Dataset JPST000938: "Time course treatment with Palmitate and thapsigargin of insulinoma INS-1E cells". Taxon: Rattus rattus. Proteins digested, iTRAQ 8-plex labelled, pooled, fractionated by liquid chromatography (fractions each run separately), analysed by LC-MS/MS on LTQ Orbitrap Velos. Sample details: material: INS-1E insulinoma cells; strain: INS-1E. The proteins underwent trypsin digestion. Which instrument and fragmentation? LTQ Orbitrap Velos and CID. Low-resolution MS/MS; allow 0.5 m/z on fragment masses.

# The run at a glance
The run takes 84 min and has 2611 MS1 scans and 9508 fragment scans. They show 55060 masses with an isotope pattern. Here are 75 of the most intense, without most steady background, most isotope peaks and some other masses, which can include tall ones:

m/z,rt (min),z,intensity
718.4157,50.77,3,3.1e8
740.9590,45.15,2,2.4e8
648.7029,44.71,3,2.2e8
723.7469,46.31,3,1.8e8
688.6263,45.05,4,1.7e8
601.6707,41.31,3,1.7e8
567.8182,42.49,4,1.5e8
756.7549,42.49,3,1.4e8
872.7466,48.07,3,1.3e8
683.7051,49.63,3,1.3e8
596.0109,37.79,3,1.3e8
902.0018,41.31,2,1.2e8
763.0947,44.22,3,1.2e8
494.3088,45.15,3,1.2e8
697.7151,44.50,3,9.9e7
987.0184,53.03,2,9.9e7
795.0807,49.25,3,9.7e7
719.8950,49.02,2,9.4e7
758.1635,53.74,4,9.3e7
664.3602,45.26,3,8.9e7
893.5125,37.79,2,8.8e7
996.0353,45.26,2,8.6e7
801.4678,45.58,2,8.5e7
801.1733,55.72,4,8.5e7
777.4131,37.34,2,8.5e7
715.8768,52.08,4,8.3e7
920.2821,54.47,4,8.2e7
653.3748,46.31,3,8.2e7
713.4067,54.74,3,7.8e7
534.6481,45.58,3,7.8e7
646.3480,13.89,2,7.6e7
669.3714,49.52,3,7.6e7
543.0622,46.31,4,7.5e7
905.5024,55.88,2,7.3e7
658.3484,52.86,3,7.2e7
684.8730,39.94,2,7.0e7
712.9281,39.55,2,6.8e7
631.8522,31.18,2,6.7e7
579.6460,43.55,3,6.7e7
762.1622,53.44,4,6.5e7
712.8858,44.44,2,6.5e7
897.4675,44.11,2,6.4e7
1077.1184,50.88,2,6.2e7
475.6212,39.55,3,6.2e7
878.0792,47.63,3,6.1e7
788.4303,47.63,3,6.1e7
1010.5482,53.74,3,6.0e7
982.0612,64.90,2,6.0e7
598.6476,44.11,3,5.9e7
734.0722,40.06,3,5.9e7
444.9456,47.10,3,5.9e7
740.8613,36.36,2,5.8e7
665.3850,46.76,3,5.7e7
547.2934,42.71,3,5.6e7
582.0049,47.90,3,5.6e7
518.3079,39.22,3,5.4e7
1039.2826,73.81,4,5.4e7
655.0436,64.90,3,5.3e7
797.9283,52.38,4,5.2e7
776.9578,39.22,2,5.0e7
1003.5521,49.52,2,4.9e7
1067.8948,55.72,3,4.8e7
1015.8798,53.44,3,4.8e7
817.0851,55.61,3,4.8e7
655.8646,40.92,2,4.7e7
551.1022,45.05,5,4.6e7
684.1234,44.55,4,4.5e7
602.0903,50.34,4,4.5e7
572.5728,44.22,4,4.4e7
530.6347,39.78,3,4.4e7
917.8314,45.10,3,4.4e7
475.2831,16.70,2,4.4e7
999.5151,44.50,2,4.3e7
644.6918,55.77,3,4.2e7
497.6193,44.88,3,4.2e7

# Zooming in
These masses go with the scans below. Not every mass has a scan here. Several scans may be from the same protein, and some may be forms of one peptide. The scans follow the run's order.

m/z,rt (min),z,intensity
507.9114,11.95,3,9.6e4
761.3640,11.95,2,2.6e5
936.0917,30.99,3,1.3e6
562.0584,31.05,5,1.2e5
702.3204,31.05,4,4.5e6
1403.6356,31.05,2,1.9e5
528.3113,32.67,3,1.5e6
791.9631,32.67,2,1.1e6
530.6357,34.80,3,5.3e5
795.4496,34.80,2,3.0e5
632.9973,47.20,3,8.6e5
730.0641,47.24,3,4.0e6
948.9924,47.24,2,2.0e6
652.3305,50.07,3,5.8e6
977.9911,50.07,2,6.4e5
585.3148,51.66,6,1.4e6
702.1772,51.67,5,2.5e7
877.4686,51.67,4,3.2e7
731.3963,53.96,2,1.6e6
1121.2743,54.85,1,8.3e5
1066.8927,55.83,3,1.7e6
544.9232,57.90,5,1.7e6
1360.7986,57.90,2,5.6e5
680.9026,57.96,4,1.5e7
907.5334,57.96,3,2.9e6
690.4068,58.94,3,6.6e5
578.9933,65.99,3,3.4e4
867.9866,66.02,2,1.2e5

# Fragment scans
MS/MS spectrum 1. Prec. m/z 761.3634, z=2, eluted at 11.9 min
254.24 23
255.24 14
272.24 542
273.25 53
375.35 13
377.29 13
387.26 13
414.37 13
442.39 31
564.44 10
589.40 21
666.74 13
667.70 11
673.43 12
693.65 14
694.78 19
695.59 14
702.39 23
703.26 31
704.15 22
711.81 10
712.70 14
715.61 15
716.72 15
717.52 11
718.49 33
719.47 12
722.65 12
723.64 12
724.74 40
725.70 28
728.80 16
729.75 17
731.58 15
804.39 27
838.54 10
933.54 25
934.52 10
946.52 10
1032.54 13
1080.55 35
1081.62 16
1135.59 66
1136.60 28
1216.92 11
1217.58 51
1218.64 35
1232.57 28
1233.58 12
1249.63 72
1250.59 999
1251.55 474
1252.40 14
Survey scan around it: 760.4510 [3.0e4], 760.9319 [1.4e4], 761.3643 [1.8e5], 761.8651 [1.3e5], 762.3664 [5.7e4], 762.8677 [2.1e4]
Top candidate: [iTRAQ8plex]-HFESQSDDPR
Assignment confidence: 0.99
Source protein: Caspase-7 (Casp7, A6JI19, Rattus norvegicus)
Ion assignments: [(272.24, "y2 +PR"), (804.39, "y7"), (1080.55, "y9 +FE"), (442.39, "b1 +[iTRAQ8plex]-H"), (718.49, "b3 +FE"), (1135.59, "b7"), (1250.59, "b8 +D"), (254.24, "y2-H2O"), (1232.57, "b8-H2O"), (719.47, "b3 13C"), (1081.62, "y9 13C"), (1136.60, "b7 13C"), (1251.55, "b8 13C")]

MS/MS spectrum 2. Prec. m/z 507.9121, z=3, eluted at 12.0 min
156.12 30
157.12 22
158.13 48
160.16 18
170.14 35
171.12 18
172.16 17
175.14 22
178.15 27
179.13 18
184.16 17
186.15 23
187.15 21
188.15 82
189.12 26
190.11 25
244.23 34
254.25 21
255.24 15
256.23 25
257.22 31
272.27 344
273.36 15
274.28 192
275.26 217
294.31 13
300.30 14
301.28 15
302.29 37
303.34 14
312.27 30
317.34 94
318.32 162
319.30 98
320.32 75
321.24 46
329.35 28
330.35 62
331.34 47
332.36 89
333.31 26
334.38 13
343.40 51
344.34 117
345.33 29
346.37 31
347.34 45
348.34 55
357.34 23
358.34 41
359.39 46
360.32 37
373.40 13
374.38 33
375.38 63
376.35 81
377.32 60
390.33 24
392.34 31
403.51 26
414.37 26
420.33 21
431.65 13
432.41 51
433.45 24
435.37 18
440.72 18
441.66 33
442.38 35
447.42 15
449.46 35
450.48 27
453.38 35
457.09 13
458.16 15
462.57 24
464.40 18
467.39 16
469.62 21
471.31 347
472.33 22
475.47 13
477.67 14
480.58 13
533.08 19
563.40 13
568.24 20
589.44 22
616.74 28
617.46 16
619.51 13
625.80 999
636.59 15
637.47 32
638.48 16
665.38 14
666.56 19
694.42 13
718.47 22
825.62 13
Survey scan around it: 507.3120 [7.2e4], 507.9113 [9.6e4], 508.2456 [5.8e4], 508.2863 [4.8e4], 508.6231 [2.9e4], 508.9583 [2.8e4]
The same neutral mass as scan 1, at another charge and at about the same time. Recurring here: that scan's b1, b3 and y2.
Top candidate: [iTRAQ8plex]-HFESQSDDPR
Assignment confidence: 0.95
Source protein: Caspase-7 (Casp7, A6JI19, Rattus norvegicus)
Ion assignments: [(175.14, "y1 +R"), (272.27, "y2 +P"), (442.38, "b1 +[iTRAQ8plex]-H"), (718.47, "b3 +FE"), (625.80, "b8^2")]

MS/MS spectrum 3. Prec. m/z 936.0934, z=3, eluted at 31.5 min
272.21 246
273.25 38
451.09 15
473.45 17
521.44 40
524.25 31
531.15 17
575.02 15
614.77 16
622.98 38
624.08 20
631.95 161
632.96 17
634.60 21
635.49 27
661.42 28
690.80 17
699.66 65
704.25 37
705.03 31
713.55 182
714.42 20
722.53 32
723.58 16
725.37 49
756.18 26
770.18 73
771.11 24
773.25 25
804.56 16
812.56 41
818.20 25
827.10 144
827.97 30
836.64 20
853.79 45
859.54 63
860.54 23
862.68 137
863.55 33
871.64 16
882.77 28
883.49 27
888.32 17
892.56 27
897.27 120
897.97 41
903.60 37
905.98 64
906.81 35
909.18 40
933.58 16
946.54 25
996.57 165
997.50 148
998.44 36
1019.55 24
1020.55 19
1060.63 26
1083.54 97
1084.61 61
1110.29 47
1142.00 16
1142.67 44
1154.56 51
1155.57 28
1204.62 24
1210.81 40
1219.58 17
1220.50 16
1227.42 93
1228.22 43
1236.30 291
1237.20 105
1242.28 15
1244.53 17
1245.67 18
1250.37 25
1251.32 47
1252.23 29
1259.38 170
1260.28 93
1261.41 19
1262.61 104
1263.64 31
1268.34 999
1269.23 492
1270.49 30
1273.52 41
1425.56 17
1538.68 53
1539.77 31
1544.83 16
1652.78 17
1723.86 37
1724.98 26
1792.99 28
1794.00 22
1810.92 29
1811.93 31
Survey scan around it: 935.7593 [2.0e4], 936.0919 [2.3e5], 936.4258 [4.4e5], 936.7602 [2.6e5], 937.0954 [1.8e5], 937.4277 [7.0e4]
Top candidate: [iTRAQ8plex]-SENSHSNSDYINASPIM[Oxidation]DHDPR
Assignment confidence: 0.99
Source protein: Receptor-type tyrosine-protein phosphatase N2 (Ptprn2, Q63475, Rattus norvegicus)
Ion assignments: [(272.21, "y2 +PR"), (524.25, "y4 +HD"), (996.57, "y8"), (1083.54, "y9 +S"), (1154.56, "y10 +A"), (1544.83, "y13 +YIN"), (521.44, "b2 +[iTRAQ8plex]-SE"), (722.53, "b4 +NS"), (859.54, "b5 +H"), (946.54, "b6 +S"), (1060.63, "b7 +N"), (1262.61, "b9 +SD"), (631.95, "b9^2"), (713.55, "b10^2 +Y"), (1538.68, "b11 +I"), (1652.78, "b12 +N"), (827.10, "b12^2"), (1723.86, "b13 +A"), (862.68, "b13^2"), (1810.92, "b14 +S"), (905.98, "b14^2"), (1210.81, "b19^2"), (1268.34, "b20^2 +D"), (1259.38, "b20-H2O^2"), (897.27, "b14-H2O^2 or b14-NH3^2"), (723.58, "b4 13C"), (860.54, "b5 13C"), (1155.57, "y10 13C"), (1263.64, "b9 13C"), (1539.77, "b11 13C"), (1724.98, "b13 13C"), (1811.93, "b14 13C")]

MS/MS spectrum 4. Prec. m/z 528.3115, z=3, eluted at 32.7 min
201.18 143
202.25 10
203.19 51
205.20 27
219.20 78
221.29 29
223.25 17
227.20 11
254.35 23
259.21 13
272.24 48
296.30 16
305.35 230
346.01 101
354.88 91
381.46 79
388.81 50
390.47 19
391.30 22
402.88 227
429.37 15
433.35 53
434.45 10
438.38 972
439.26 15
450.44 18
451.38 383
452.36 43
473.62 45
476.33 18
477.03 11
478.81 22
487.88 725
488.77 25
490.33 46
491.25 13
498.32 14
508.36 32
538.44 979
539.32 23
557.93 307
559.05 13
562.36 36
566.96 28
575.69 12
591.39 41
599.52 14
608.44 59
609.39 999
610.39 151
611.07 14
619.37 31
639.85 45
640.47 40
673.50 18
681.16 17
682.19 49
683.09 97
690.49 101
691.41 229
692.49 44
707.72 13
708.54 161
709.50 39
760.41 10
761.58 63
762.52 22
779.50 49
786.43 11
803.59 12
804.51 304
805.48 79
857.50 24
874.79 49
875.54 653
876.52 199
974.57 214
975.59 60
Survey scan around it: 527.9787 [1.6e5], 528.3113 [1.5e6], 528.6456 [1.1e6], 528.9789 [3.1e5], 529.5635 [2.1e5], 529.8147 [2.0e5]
Top candidate: [iTRAQ8plex]-QEEIAVTGK[iTRAQ8plex]
Assignment confidence: 0.99
Source protein: Deubiquitinating protein VCPIP1 (Vcpip1, Q8CF97, Rattus norvegicus)
Ion assignments: [(451.38, "y1 +K[iTRAQ8plex]"), (508.36, "y2 +G"), (609.39, "y3 +T"), (305.35, "y3^2"), (708.54, "y4 +V"), (354.88, "y4^2"), (779.50, "y5 +A"), (562.36, "b2 +[iTRAQ8plex]-QE"), (691.41, "b3 +E"), (804.51, "b4 +I"), (402.88, "b4^2"), (875.54, "b5 +A"), (438.38, "b5^2"), (974.57, "b6 +V"), (487.88, "b6^2"), (538.44, "b7^2 +T"), (591.39, "y3-H2O"), (690.49, "y4-H2O"), (346.01, "y4-H2O^2"), (761.58, "y5-H2O"), (857.50, "b5-H2O"), (478.81, "b6-H2O^2"), (557.93, "b8-H2O^2"), (452.36, "y1 13C"), (610.39, "y3 13C"), (692.49, "b3 13C"), (709.50, "y4 13C"), (805.48, "b4 13C"), (876.52, "b5 13C"), (975.59, "b6 13C")]

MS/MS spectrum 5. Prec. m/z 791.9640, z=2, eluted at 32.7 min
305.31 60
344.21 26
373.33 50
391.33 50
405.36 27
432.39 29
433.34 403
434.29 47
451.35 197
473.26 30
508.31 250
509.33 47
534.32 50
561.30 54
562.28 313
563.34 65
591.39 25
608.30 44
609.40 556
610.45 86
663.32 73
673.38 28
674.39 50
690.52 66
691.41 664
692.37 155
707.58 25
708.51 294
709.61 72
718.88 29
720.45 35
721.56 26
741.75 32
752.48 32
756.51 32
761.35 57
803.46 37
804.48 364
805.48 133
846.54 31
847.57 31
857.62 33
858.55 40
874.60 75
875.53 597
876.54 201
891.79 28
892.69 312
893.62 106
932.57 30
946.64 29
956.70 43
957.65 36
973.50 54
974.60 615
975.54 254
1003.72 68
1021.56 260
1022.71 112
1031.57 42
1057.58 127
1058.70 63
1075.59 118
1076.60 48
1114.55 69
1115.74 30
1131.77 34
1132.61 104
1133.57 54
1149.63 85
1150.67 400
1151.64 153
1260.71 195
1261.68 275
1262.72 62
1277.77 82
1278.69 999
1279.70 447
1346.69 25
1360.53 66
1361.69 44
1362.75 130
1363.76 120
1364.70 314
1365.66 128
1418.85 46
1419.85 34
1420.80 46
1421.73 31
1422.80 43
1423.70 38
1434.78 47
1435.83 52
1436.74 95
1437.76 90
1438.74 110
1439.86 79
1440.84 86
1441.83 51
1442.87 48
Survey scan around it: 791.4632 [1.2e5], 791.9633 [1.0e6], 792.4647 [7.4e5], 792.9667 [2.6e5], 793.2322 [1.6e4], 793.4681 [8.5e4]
The same neutral mass as scan 4, in a different charge state and at about the same time. The peaks in common include scan 4's b3, b4, b5, b6, y1, y2, y3 and y4.
Top candidate: [iTRAQ8plex]-QEEIAVTGK[iTRAQ8plex]
Assignment confidence: 0.99
Source protein: Deubiquitinating protein VCPIP1 (Vcpip1, Q8CF97, Rattus norvegicus)
Ion assignments: [(451.35, "y1 +K[iTRAQ8plex]"), (508.31, "y2 +G"), (609.40, "y3 +T"), (708.51, "y4 +V"), (892.69, "y6 +IA"), (1021.56, "y7 +E"), (1150.67, "y8 +E"), (433.34, "b1 +[iTRAQ8plex]-Q"), (562.28, "b2 +E"), (691.41, "b3 +E"), (804.48, "b4 +I"), (875.53, "b5 +A"), (974.60, "b6 +V"), (1075.59, "b7 +T"), (1132.61, "b8 +G"), (591.39, "y3-H2O"), (690.52, "y4-H2O"), (874.60, "y6-H2O"), (1003.72, "y7-H2O"), (673.38, "b3-H2O"), (674.39, "b3-NH3"), (858.55, "b5-NH3"), (1057.58, "b7-H2O"), (1114.55, "b8-H2O"), (405.36, "a1"), (534.32, "a2"), (663.32, "a3"), (509.33, "y2 13C"), (563.34, "b2 13C"), (610.45, "y3 13C"), (692.37, "b3 13C"), (709.61, "y4 13C"), (805.48, "b4 13C"), (876.54, "b5 13C"), (893.62, "y6 13C"), (975.54, "b6 13C"), (1022.71, "y7 13C"), (1076.60, "b7 13C"), (1151.64, "y8 13C")]

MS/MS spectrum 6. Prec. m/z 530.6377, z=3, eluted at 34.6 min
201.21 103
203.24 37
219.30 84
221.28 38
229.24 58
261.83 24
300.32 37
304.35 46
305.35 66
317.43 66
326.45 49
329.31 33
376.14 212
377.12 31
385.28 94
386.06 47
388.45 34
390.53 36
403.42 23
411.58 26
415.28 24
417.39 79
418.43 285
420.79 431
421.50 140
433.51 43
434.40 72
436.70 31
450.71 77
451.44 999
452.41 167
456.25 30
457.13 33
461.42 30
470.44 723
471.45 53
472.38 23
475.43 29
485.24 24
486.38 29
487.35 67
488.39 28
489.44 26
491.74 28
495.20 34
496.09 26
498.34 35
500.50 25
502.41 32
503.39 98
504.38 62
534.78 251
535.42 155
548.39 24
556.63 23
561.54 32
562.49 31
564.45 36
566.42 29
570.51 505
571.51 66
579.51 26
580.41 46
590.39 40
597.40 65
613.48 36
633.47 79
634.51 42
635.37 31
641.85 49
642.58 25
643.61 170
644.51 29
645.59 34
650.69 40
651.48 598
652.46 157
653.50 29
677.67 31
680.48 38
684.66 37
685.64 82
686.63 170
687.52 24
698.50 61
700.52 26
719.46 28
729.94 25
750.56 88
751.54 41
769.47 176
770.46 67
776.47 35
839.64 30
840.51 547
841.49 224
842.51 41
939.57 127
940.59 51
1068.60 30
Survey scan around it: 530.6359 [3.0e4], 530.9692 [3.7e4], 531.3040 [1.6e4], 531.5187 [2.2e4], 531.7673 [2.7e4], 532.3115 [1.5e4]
Top candidate: [iTRAQ8plex]-EYTAAVEAK[iTRAQ8plex]
Assignment confidence: 0.99
Source protein: Prohibitin-2 (Phb2, Q5XIH7, Rattus norvegicus)
Ion assignments: [(451.44, "y1 +K[iTRAQ8plex]"), (651.48, "y3 +EA"), (750.56, "y4 +V"), (597.40, "b2 +[iTRAQ8plex]-EY"), (698.50, "b3 +T"), (769.47, "b4 +A"), (385.28, "b4^2"), (840.51, "b5 +A"), (420.79, "b5^2"), (939.57, "b6 +V"), (470.44, "b6^2"), (1068.60, "b7 +E"), (534.78, "b7^2"), (570.51, "b8^2 +A"), (633.47, "y3-H2O"), (376.14, "y4^2 or b4-H2O^2"), (452.41, "y1 13C"), (652.46, "y3 13C"), (751.54, "y4 13C"), (770.46, "b4 13C"), (841.49, "b5 13C"), (940.59, "b6 13C")]

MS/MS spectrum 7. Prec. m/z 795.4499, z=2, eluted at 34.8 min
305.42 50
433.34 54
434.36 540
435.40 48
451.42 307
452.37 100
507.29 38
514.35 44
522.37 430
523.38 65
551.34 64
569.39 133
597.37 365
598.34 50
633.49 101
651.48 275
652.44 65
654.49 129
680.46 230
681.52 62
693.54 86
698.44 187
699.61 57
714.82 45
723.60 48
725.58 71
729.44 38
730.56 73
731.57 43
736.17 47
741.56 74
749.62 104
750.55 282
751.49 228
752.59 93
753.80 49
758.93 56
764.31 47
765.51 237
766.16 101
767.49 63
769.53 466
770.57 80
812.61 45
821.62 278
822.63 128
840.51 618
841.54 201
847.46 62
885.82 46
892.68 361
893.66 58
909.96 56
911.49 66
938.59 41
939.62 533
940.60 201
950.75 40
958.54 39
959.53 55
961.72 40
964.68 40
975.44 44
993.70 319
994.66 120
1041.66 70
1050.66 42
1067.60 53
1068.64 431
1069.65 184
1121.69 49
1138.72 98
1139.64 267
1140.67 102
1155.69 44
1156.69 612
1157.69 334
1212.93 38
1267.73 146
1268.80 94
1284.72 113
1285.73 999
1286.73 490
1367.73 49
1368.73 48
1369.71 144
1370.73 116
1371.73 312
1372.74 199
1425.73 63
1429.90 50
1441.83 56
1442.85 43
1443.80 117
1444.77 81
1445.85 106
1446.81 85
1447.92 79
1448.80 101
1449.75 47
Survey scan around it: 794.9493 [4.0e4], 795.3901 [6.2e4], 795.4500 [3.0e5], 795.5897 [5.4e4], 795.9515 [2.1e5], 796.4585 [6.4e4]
Same neutral mass as scan 6, at another charge and at about the same time. The peaks in common include that scan's b3, b4, b5, b6, b7, y1, y3 and y4.
Top candidate: [iTRAQ8plex]-EYTAAVEAK[iTRAQ8plex]
Assignment confidence: 0.99
Source protein: Prohibitin-2 (Phb2, Q5XIH7, Rattus norvegicus)
Ion assignments: [(451.42, "y1 +K[iTRAQ8plex]"), (522.37, "y2 +A"), (651.48, "y3 +E"), (750.55, "y4 +V"), (821.62, "y5 +A"), (892.68, "y6 +A"), (993.70, "y7 +T"), (1156.69, "y8 +Y"), (434.36, "b1 +[iTRAQ8plex]-E"), (597.37, "b2 +Y"), (698.44, "b3 +T"), (769.53, "b4 +A"), (840.51, "b5 +A"), (939.62, "b6 +V"), (1068.64, "b7 +E"), (1139.64, "b8 +A"), (433.34, "y1-H2O"), (633.49, "y3-H2O"), (1138.72, "y8-H2O"), (680.46, "b3-H2O"), (1050.66, "b7-H2O"), (1121.69, "b8-H2O"), (569.39, "a2"), (435.40, "b1 13C"), (452.37, "y1 13C"), (523.38, "y2 13C"), (598.34, "b2 13C"), (652.44, "y3 13C"), (681.52, "b3-H2O 13C"), (699.61, "b3 13C"), (770.57, "b4 13C"), (822.63, "y5 13C"), (841.54, "b5 13C"), (893.66, "y6 13C"), (940.60, "b6 13C"), (994.66, "y7 13C"), (1069.65, "b7 13C"), (1140.67, "b8 13C"), (1157.69, "y8 13C")]

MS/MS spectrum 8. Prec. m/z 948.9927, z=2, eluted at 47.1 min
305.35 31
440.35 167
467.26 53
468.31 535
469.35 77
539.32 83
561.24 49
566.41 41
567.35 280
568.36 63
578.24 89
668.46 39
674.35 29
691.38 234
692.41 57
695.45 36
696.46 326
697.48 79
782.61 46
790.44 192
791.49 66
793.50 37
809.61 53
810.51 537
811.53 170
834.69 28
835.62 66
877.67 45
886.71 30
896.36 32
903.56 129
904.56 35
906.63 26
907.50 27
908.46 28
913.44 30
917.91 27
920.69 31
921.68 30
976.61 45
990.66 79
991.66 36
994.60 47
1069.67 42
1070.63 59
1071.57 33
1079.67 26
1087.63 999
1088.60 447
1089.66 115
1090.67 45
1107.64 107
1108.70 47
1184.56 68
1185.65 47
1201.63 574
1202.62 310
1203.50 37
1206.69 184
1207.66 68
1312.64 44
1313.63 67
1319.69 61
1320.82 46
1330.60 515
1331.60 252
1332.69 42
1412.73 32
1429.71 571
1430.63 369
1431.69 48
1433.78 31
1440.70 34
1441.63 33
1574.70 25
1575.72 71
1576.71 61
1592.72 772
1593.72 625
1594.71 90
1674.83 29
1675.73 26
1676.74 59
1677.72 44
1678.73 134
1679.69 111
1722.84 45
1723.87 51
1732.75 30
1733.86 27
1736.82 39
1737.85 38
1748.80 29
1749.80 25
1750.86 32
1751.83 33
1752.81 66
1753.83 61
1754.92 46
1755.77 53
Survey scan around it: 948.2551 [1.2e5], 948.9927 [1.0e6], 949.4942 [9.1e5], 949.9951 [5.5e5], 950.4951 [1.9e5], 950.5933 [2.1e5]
Top candidate: [iTRAQ8plex]-YVENPSLVLNC[Carbamidomethyl]ER
Assignment confidence: 0.99
Source protein: Nuclear pore complex protein Nup155 (Nup155, P37199, Rattus norvegicus)
Ion assignments: [(578.24, "y4"), (691.38, "y5 +L"), (790.44, "y6 +V"), (903.56, "y7 +L"), (990.66, "y8 +S"), (1087.63, "y9 +P"), (1201.63, "y10 +N"), (1330.60, "y11 +E"), (1429.71, "y12 +V"), (468.31, "b1 +[iTRAQ8plex]-Y"), (567.35, "b2 +V"), (696.46, "b3 +E"), (810.51, "b4 +N"), (907.50, "b5 +P"), (994.60, "b6 +S"), (1107.64, "b7 +L"), (1206.69, "b8 +V"), (1319.69, "b9 +L"), (1433.78, "b10 +N"), (1722.84, "b12 +C[Carbamidomethyl]E"), (561.24, "y4-NH3"), (674.35, "y5-NH3"), (1069.67, "y9-H2O"), (1070.63, "y9-NH3"), (1184.56, "y10-NH3"), (1312.64, "y11-H2O"), (1313.63, "y11-NH3"), (1412.73, "y12-NH3"), (793.50, "b4-NH3"), (976.61, "b6-H2O"), (440.35, "a1"), (539.32, "a2"), (668.46, "a3"), (1079.67, "a7"), (469.35, "b1 13C"), (568.36, "b2 13C"), (692.41, "y5 13C"), (697.48, "b3 13C"), (791.49, "y6 13C"), (811.53, "b4 13C"), (904.56, "y7 13C"), (991.66, "y8 13C"), (1071.57, "y9-NH3 13C"), (1088.60, "y9 13C"), (1108.70, "b7 13C"), (1185.65, "y10-NH3 13C"), (1202.62, "y10 13C"), (1207.66, "b8 13C"), (1320.82, "b9 13C"), (1331.60, "y11 13C"), (1430.63, "y12 13C"), (1723.87, "b12 13C")]

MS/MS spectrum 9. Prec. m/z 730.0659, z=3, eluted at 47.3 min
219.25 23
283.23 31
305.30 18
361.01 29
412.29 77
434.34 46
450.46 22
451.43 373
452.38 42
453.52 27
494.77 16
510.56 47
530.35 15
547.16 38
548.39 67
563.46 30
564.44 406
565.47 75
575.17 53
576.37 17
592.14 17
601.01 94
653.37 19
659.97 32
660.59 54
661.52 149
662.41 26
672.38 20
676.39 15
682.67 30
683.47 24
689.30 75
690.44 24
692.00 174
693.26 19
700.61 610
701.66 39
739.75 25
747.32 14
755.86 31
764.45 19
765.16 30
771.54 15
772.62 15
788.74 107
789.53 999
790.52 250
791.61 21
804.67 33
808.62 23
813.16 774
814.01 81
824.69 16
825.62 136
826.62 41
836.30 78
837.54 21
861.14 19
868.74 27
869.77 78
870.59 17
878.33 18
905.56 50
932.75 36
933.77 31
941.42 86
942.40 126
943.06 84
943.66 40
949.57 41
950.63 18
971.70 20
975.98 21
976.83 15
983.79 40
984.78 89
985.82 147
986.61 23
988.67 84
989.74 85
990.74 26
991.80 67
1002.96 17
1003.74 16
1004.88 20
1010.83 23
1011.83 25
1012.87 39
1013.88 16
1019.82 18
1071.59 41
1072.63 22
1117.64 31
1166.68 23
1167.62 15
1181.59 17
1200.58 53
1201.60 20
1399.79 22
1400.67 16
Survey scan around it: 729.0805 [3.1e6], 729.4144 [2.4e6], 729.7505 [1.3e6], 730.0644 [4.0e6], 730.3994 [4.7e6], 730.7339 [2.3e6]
Top candidate: [iTRAQ8plex]-ENIQPGQEYNFLK[iTRAQ8plex]
Assignment confidence: 0.99
Source protein: Metalloendopeptidase (Bmp1, F1M798, Rattus norvegicus)
Ion assignments: [(451.43, "y1 +K[iTRAQ8plex]"), (564.44, "y2 +L"), (825.62, "y4 +NF"), (988.67, "y5 +Y"), (1117.64, "y6 +E"), (1399.79, "y9 +PGQ"), (700.61, "y9^2"), (548.39, "b2 +[iTRAQ8plex]-EN"), (661.52, "b3 +I"), (789.53, "b4 +Q"), (943.66, "b6 +PG"), (1071.59, "b7 +Q"), (601.01, "b8^2 +E"), (813.16, "b11^2 +YNF"), (808.62, "y4-NH3"), (452.38, "y1 13C"), (565.47, "y2 13C"), (662.41, "b3 13C"), (790.52, "b4 13C"), (826.62, "y4 13C"), (1072.63, "b7 13C"), (1400.67, "y9 13C")]

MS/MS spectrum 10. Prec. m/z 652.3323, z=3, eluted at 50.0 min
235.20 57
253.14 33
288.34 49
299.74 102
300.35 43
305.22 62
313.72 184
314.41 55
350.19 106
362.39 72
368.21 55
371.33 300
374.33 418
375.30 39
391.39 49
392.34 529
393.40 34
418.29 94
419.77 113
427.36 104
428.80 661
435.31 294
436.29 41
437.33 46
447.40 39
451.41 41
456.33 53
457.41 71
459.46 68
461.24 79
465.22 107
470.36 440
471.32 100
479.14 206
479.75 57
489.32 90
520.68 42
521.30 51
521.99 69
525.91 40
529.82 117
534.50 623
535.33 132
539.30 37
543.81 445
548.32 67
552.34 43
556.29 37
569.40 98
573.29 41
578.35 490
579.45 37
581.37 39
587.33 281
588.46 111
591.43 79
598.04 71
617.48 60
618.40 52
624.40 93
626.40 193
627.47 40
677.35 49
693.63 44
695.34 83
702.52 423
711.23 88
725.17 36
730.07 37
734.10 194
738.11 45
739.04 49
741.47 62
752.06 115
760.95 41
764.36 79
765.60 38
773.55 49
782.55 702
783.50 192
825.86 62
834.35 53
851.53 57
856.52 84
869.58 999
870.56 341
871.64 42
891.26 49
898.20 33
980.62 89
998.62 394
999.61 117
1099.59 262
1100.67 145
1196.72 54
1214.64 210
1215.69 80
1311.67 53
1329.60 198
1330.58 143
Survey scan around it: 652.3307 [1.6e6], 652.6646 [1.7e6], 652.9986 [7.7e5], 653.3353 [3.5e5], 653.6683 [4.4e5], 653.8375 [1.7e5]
Top candidate: [iTRAQ8plex]-SPHDDTESFTVFLR
Assignment confidence: 0.99
Source protein: Proton-coupled zinc antiporter SLC30A9, mitochondrial (Slc30a9, A0A8I5ZUD8, Rattus norvegicus)
Ion assignments: [(288.34, "y2 +LR"), (435.31, "y3 +F"), (534.50, "y4 +V"), (782.55, "y6 +FT"), (869.58, "y7 +S"), (998.62, "y8 +E"), (1099.59, "y9 +T"), (1214.64, "y10 +D"), (1329.60, "y11 +D"), (734.10, "y12^2 +H"), (392.34, "b1 +[iTRAQ8plex]-S"), (489.32, "b2 +P"), (626.40, "b3 +H"), (313.72, "b3^2"), (741.47, "b4 +D"), (371.33, "b4^2"), (856.52, "b5 +D"), (428.80, "b5^2"), (479.14, "b6^2 +T"), (543.81, "b7^2 +E"), (587.33, "b8^2 +S"), (711.23, "b10^2 +FT"), (760.95, "b11^2 +V"), (418.29, "y3-NH3"), (617.48, "y5-H2O"), (851.53, "y7-H2O"), (980.62, "y8-H2O"), (1311.67, "y11-H2O"), (578.35, "b8-H2O^2"), (702.52, "b10-H2O^2"), (752.06, "b11-H2O^2"), (393.40, "b1 13C"), (436.29, "y3 13C"), (535.33, "y4 13C"), (627.47, "b3 13C"), (783.50, "y6 13C"), (870.56, "y7 13C"), (999.61, "y8 13C"), (1100.67, "y9 13C"), (1215.69, "y10 13C"), (1330.58, "y11 13C")]

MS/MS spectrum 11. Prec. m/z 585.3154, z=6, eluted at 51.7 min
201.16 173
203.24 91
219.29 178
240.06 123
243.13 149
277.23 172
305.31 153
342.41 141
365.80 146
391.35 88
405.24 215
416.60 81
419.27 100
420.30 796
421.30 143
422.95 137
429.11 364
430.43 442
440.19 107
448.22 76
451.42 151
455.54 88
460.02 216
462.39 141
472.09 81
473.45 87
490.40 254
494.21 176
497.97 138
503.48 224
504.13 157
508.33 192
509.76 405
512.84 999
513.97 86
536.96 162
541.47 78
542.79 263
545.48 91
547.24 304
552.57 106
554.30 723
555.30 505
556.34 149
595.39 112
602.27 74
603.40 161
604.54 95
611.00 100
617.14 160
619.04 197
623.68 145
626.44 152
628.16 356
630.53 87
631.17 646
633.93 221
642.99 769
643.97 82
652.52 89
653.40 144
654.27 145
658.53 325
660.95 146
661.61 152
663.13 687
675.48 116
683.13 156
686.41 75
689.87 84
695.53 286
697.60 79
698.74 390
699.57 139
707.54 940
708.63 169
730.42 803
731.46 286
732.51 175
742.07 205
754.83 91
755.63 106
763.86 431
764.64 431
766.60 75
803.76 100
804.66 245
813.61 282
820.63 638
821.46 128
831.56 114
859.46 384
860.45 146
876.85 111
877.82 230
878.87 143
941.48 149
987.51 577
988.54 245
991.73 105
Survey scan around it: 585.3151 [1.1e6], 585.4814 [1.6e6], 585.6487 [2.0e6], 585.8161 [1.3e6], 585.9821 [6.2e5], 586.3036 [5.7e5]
Top candidate: [iTRAQ8plex]-DYFEQYGK[iTRAQ8plex]IEVIEIM[Oxidation]TDRGSGK[iTRAQ8plex]
Assignment confidence: 0.99
Source protein: Heterogeneous nuclear ribonucleoprotein A1 (Hnrnpa1, P04256, Rattus norvegicus)
Ion assignments: [(451.42, "y1 +K[iTRAQ8plex]"), (508.33, "y2 +G"), (595.39, "y3 +S"), (652.52, "y4 +G"), (512.84, "y7^2 +TDR"), (642.99, "y9^2 +IM[Oxidation]"), (707.54, "y10^2 +E"), (763.86, "y11^2 +I"), (509.76, "y11^3"), (813.61, "y12^2 +V"), (420.30, "b1 +[iTRAQ8plex]-D"), (730.42, "b3 +YF"), (859.46, "b4 +E"), (987.51, "b5 +Q"), (820.63, "b8^2 +YGK[iTRAQ8plex]"), (490.40, "y2-H2O"), (421.30, "b1 13C"), (731.46, "b3 13C"), (860.45, "b4 13C"), (988.54, "b5 13C")]

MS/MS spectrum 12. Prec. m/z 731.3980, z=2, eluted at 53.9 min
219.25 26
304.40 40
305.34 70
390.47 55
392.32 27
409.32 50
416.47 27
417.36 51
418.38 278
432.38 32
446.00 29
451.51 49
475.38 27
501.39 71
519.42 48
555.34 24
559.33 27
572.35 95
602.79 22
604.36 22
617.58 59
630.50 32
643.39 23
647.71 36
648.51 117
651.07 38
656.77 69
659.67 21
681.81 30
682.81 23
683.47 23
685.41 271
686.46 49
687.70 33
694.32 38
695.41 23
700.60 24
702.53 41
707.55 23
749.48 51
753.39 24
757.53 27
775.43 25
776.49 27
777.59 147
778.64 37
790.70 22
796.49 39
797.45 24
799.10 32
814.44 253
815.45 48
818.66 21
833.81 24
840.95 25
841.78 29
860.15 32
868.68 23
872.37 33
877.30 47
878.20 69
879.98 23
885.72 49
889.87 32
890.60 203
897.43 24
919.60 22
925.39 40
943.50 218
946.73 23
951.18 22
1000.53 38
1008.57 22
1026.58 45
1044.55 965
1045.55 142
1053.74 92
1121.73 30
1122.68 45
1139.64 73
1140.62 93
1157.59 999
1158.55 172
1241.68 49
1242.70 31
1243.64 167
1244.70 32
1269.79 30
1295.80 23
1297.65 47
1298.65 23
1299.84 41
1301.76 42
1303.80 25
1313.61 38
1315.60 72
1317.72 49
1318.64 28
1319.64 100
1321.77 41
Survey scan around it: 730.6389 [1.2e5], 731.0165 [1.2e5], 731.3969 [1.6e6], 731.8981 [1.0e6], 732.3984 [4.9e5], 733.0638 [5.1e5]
Top candidate: [iTRAQ8plex]-LTEELYSFR
Assignment confidence: 0.99
Source protein: Cell division cycle-associated 7-like protein (Cdca7l, Q4G059, Rattus norvegicus)
Ion assignments: [(409.32, "y3 +SFR"), (572.35, "y4 +Y"), (685.41, "y5 +L"), (814.44, "y6 +E"), (943.50, "y7 +E"), (1044.55, "y8 +T"), (418.38, "b1 +[iTRAQ8plex]-L"), (519.42, "b2 +T"), (648.51, "b3 +E"), (777.59, "b4 +E"), (890.60, "b5 +L"), (1053.74, "b6 +Y"), (1140.62, "b7 +S"), (555.34, "y4-NH3"), (796.49, "y6-H2O"), (1026.58, "y8-H2O"), (501.39, "b2-H2O"), (630.50, "b3-H2O"), (1122.68, "b7-H2O"), (1269.79, "b8-H2O"), (686.46, "y5 13C"), (778.64, "b4 13C"), (815.45, "y6 13C"), (1045.55, "y8 13C")]

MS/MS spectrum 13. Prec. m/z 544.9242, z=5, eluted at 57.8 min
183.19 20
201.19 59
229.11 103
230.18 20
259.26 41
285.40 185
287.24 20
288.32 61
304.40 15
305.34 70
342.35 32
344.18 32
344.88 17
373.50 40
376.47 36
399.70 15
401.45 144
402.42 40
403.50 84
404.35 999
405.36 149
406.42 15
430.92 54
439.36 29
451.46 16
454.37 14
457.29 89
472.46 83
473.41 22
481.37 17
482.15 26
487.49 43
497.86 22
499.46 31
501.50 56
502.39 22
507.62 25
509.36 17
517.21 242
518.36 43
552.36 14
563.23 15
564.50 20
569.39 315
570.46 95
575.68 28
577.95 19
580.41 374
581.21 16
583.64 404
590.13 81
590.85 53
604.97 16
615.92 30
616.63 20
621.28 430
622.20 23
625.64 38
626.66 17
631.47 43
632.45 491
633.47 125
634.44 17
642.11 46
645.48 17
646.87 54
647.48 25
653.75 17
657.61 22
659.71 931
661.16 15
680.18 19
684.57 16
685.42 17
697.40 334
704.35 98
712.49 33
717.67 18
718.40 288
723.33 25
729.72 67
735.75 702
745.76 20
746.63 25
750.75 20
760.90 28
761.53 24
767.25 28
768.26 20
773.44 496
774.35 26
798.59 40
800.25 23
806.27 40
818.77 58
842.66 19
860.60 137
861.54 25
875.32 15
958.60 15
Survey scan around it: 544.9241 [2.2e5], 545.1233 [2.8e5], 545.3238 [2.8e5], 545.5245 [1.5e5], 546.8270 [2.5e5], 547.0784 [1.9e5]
Top candidate: [iTRAQ8plex]-VLDLDLFRVDK[iTRAQ8plex]GGDPALIR
Assignment confidence: 0.99
Source protein: Serine--tRNA ligase, cytoplasmic (Sars1, Q6P799, Rattus norvegicus)
Ion assignments: [(288.32, "y2 +IR"), (401.45, "y3 +L"), (472.46, "y4 +A"), (569.39, "y5 +P"), (285.40, "y5^2"), (798.59, "y8 +GGD"), (615.92, "y9^2 +K[iTRAQ8plex]"), (583.64, "y13^3"), (621.28, "y14^3 +L"), (659.71, "y15^3 +D"), (697.40, "y16^3 +L"), (735.75, "y17^3 +D"), (773.44, "y18^3 +L"), (404.35, "b1 +[iTRAQ8plex]-V"), (632.45, "b3 +LD"), (860.60, "b5 +LD"), (718.40, "b14^3"), (499.46, "b2-H2O"), (402.42, "y3 13C"), (405.36, "b1 13C"), (473.41, "y4 13C"), (570.46, "y5 13C"), (633.47, "b3 13C"), (861.54, "b5 13C")]

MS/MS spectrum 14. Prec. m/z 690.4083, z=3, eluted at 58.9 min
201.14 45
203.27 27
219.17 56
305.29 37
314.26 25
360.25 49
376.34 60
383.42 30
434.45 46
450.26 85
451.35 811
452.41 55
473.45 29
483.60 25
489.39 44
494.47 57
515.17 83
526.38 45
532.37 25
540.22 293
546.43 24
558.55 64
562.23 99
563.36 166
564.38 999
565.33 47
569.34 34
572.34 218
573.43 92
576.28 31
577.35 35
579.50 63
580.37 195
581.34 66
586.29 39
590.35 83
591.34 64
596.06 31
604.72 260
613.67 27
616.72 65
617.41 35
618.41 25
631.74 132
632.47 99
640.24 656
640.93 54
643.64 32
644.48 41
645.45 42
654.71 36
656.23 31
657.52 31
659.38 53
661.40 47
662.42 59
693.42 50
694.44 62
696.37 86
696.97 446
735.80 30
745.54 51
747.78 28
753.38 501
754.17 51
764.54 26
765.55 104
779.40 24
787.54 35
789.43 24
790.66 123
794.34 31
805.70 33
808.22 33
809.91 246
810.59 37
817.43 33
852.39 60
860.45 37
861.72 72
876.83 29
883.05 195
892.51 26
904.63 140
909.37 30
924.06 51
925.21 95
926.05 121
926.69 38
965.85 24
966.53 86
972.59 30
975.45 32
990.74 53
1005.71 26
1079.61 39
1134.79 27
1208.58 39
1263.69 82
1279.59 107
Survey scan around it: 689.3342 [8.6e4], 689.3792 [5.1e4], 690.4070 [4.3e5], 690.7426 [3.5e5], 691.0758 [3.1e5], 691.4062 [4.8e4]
Top candidate: [iTRAQ8plex]-EM[Oxidation]IASNIEAIIIK[iTRAQ8plex]
Assignment confidence: 0.99
Source protein: Diphthine--ammonia ligase (Dph6, Q5M9F5, Rattus norvegicus)
Ion assignments: [(451.35, "y1 +K[iTRAQ8plex]"), (564.38, "y2 +I"), (790.66, "y4 +II"), (861.72, "y5 +A"), (990.74, "y6 +E"), (694.44, "b3 +[iTRAQ8plex]-EM[Oxidation]I"), (765.55, "b4 +A"), (852.39, "b5 +S"), (966.53, "b6 +N"), (1079.61, "b7 +I"), (540.22, "b7^2"), (1208.58, "b8 +E"), (604.72, "b8^2"), (1279.59, "b9 +A"), (640.24, "b9^2"), (696.97, "b10^2 +I"), (753.38, "b11^2 +I"), (563.36, "b2-H2O"), (452.41, "y1 13C"), (565.33, "y2 13C")]

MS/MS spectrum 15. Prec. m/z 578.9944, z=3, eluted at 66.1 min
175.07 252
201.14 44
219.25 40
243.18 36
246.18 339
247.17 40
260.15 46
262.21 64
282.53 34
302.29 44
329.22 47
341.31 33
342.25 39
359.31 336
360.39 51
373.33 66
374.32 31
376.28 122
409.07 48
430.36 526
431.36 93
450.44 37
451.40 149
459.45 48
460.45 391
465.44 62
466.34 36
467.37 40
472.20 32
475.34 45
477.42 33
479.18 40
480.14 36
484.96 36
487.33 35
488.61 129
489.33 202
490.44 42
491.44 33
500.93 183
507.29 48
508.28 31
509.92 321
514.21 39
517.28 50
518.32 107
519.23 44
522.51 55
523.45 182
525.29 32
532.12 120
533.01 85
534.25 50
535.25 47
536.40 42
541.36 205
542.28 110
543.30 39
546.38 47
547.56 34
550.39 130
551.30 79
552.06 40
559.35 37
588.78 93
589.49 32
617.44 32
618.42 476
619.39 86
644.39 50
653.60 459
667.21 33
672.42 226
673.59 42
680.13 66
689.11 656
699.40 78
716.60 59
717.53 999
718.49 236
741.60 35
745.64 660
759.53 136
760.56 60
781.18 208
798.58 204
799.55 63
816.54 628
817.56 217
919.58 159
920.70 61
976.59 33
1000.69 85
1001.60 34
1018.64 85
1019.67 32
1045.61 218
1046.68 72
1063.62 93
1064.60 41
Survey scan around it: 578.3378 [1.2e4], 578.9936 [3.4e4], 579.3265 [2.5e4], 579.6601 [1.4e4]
Top candidate: [iTRAQ8plex]-ALEVW[Oxidation]GSLEALAR
Assignment confidence: 0.90
Source protein: Proton-coupled zinc antiporter SLC30A9, mitochondrial (Slc30a9, A0A8I5ZUD8, Rattus norvegicus)
Ion assignments: [(175.07, "y1 +R"), (246.18, "y2 +A"), (359.31, "y3 +L"), (430.36, "y4 +A"), (672.42, "y6 +LE"), (759.53, "y7 +S"), (816.54, "y8 +G"), (1018.64, "y9 +W[Oxidation]"), (509.92, "y9^2"), (376.28, "b1 +[iTRAQ8plex]-A"), (618.42, "b3 +LE"), (717.53, "b4 +V"), (919.58, "b5 +W[Oxidation]"), (460.45, "b5^2"), (976.59, "b6 +G"), (1063.62, "b7 +S"), (588.78, "b8^2 +L"), (653.60, "b9^2 +E"), (689.11, "b10^2 +A"), (745.64, "b11^2 +L"), (781.18, "b12^2 +A"), (341.31, "y3-H2O"), (342.25, "y3-NH3"), (541.36, "y5-H2O"), (500.93, "y9-H2O^2"), (550.39, "y10-H2O^2"), (1045.61, "b7-H2O"), (523.45, "b7-H2O^2"), (360.39, "y3 13C"), (431.36, "y4 13C"), (619.39, "b3 13C"), (673.59, "y6 13C"), (718.49, "b4 13C"), (760.56, "y7 13C"), (817.56, "y8 13C"), (920.70, "b5 13C"), (1019.67, "y9 13C"), (1046.68, "b7-H2O 13C"), (1064.60, "b7 13C")]

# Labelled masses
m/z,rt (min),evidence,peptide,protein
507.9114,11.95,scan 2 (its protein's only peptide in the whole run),[iTRAQ8plex]-HFESQSDDPR,Casp7 (rests on one peptide)
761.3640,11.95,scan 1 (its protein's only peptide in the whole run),[iTRAQ8plex]-HFESQSDDPR,Casp7 (rests on one peptide)
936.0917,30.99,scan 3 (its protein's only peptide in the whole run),[iTRAQ8plex]-SENSHSNSDYINASPIM[Oxidation]DHDPR,Ptprn2 (rests on one peptide)
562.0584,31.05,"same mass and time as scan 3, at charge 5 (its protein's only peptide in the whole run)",[iTRAQ8plex]-SENSHSNSDYINASPIM[Oxidation]DHDPR,Ptprn2 (rests on one peptide)
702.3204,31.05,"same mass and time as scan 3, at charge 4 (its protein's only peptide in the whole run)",[iTRAQ8plex]-SENSHSNSDYINASPIM[Oxidation]DHDPR,Ptprn2 (rests on one peptide)
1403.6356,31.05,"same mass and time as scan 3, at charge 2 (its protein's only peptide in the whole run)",[iTRAQ8plex]-SENSHSNSDYINASPIM[Oxidation]DHDPR,Ptprn2 (rests on one peptide)
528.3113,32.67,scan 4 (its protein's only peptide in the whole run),[iTRAQ8plex]-QEEIAVTGK[iTRAQ8plex],Vcpip1 (rests on one peptide)
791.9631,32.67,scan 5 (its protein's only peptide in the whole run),[iTRAQ8plex]-QEEIAVTGK[iTRAQ8plex],Vcpip1 (rests on one peptide)
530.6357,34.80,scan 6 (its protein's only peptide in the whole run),[iTRAQ8plex]-EYTAAVEAK[iTRAQ8plex],Phb2 (rests on one peptide)
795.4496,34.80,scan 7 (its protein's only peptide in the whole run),[iTRAQ8plex]-EYTAAVEAK[iTRAQ8plex],Phb2 (rests on one peptide)
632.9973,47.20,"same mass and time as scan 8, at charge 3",[iTRAQ8plex]-YVENPSLVLNC[Carbamidomethyl]ER,Nup155
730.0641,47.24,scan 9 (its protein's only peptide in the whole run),[iTRAQ8plex]-ENIQPGQEYNFLK[iTRAQ8plex],Bmp1 (rests on one peptide)
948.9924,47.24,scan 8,[iTRAQ8plex]-YVENPSLVLNC[Carbamidomethyl]ER,Nup155
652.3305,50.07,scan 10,[iTRAQ8plex]-SPHDDTESFTVFLR,Slc30a9
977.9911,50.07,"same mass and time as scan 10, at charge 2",[iTRAQ8plex]-SPHDDTESFTVFLR,Slc30a9
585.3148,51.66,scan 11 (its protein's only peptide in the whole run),[iTRAQ8plex]-DYFEQYGK[iTRAQ8plex]IEVIEIM[Oxidation]TDRGSGK[iTRAQ8plex],Hnrnpa1 (rests on one peptide)
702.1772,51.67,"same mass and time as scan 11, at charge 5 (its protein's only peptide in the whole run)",[iTRAQ8plex]-DYFEQYGK[iTRAQ8plex]IEVIEIM[Oxidation]TDRGSGK[iTRAQ8plex],Hnrnpa1 (rests on one peptide)
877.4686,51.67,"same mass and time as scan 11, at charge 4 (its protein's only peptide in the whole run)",[iTRAQ8plex]-DYFEQYGK[iTRAQ8plex]IEVIEIM[Oxidation]TDRGSGK[iTRAQ8plex],Hnrnpa1 (rests on one peptide)
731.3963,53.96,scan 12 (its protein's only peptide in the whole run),[iTRAQ8plex]-LTEELYSFR,Cdca7l (rests on one peptide)
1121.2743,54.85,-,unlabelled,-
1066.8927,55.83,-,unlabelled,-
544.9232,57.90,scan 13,[iTRAQ8plex]-VLDLDLFRVDK[iTRAQ8plex]GGDPALIR,Sars1
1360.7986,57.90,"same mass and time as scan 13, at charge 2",[iTRAQ8plex]-VLDLDLFRVDK[iTRAQ8plex]GGDPALIR,Sars1
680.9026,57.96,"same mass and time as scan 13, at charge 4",[iTRAQ8plex]-VLDLDLFRVDK[iTRAQ8plex]GGDPALIR,Sars1
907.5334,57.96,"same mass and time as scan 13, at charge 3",[iTRAQ8plex]-VLDLDLFRVDK[iTRAQ8plex]GGDPALIR,Sars1
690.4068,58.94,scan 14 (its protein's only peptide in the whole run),[iTRAQ8plex]-EM[Oxidation]IASNIEAIIIK[iTRAQ8plex],Dph6 (rests on one peptide)
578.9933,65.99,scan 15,[iTRAQ8plex]-ALEVW[Oxidation]GSLEALAR,Slc30a9
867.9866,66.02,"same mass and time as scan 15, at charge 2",[iTRAQ8plex]-ALEVW[Oxidation]GSLEALAR,Slc30a9

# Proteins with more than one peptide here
- Scans 10 and 15: 2 peptides of Proton-coupled zinc antiporter SLC30A9, mitochondrial (Slc30a9, A0A8I5ZUD8, Rattus norvegicus). These scans cover residues 156-169 and 176-188 of its 567 residues.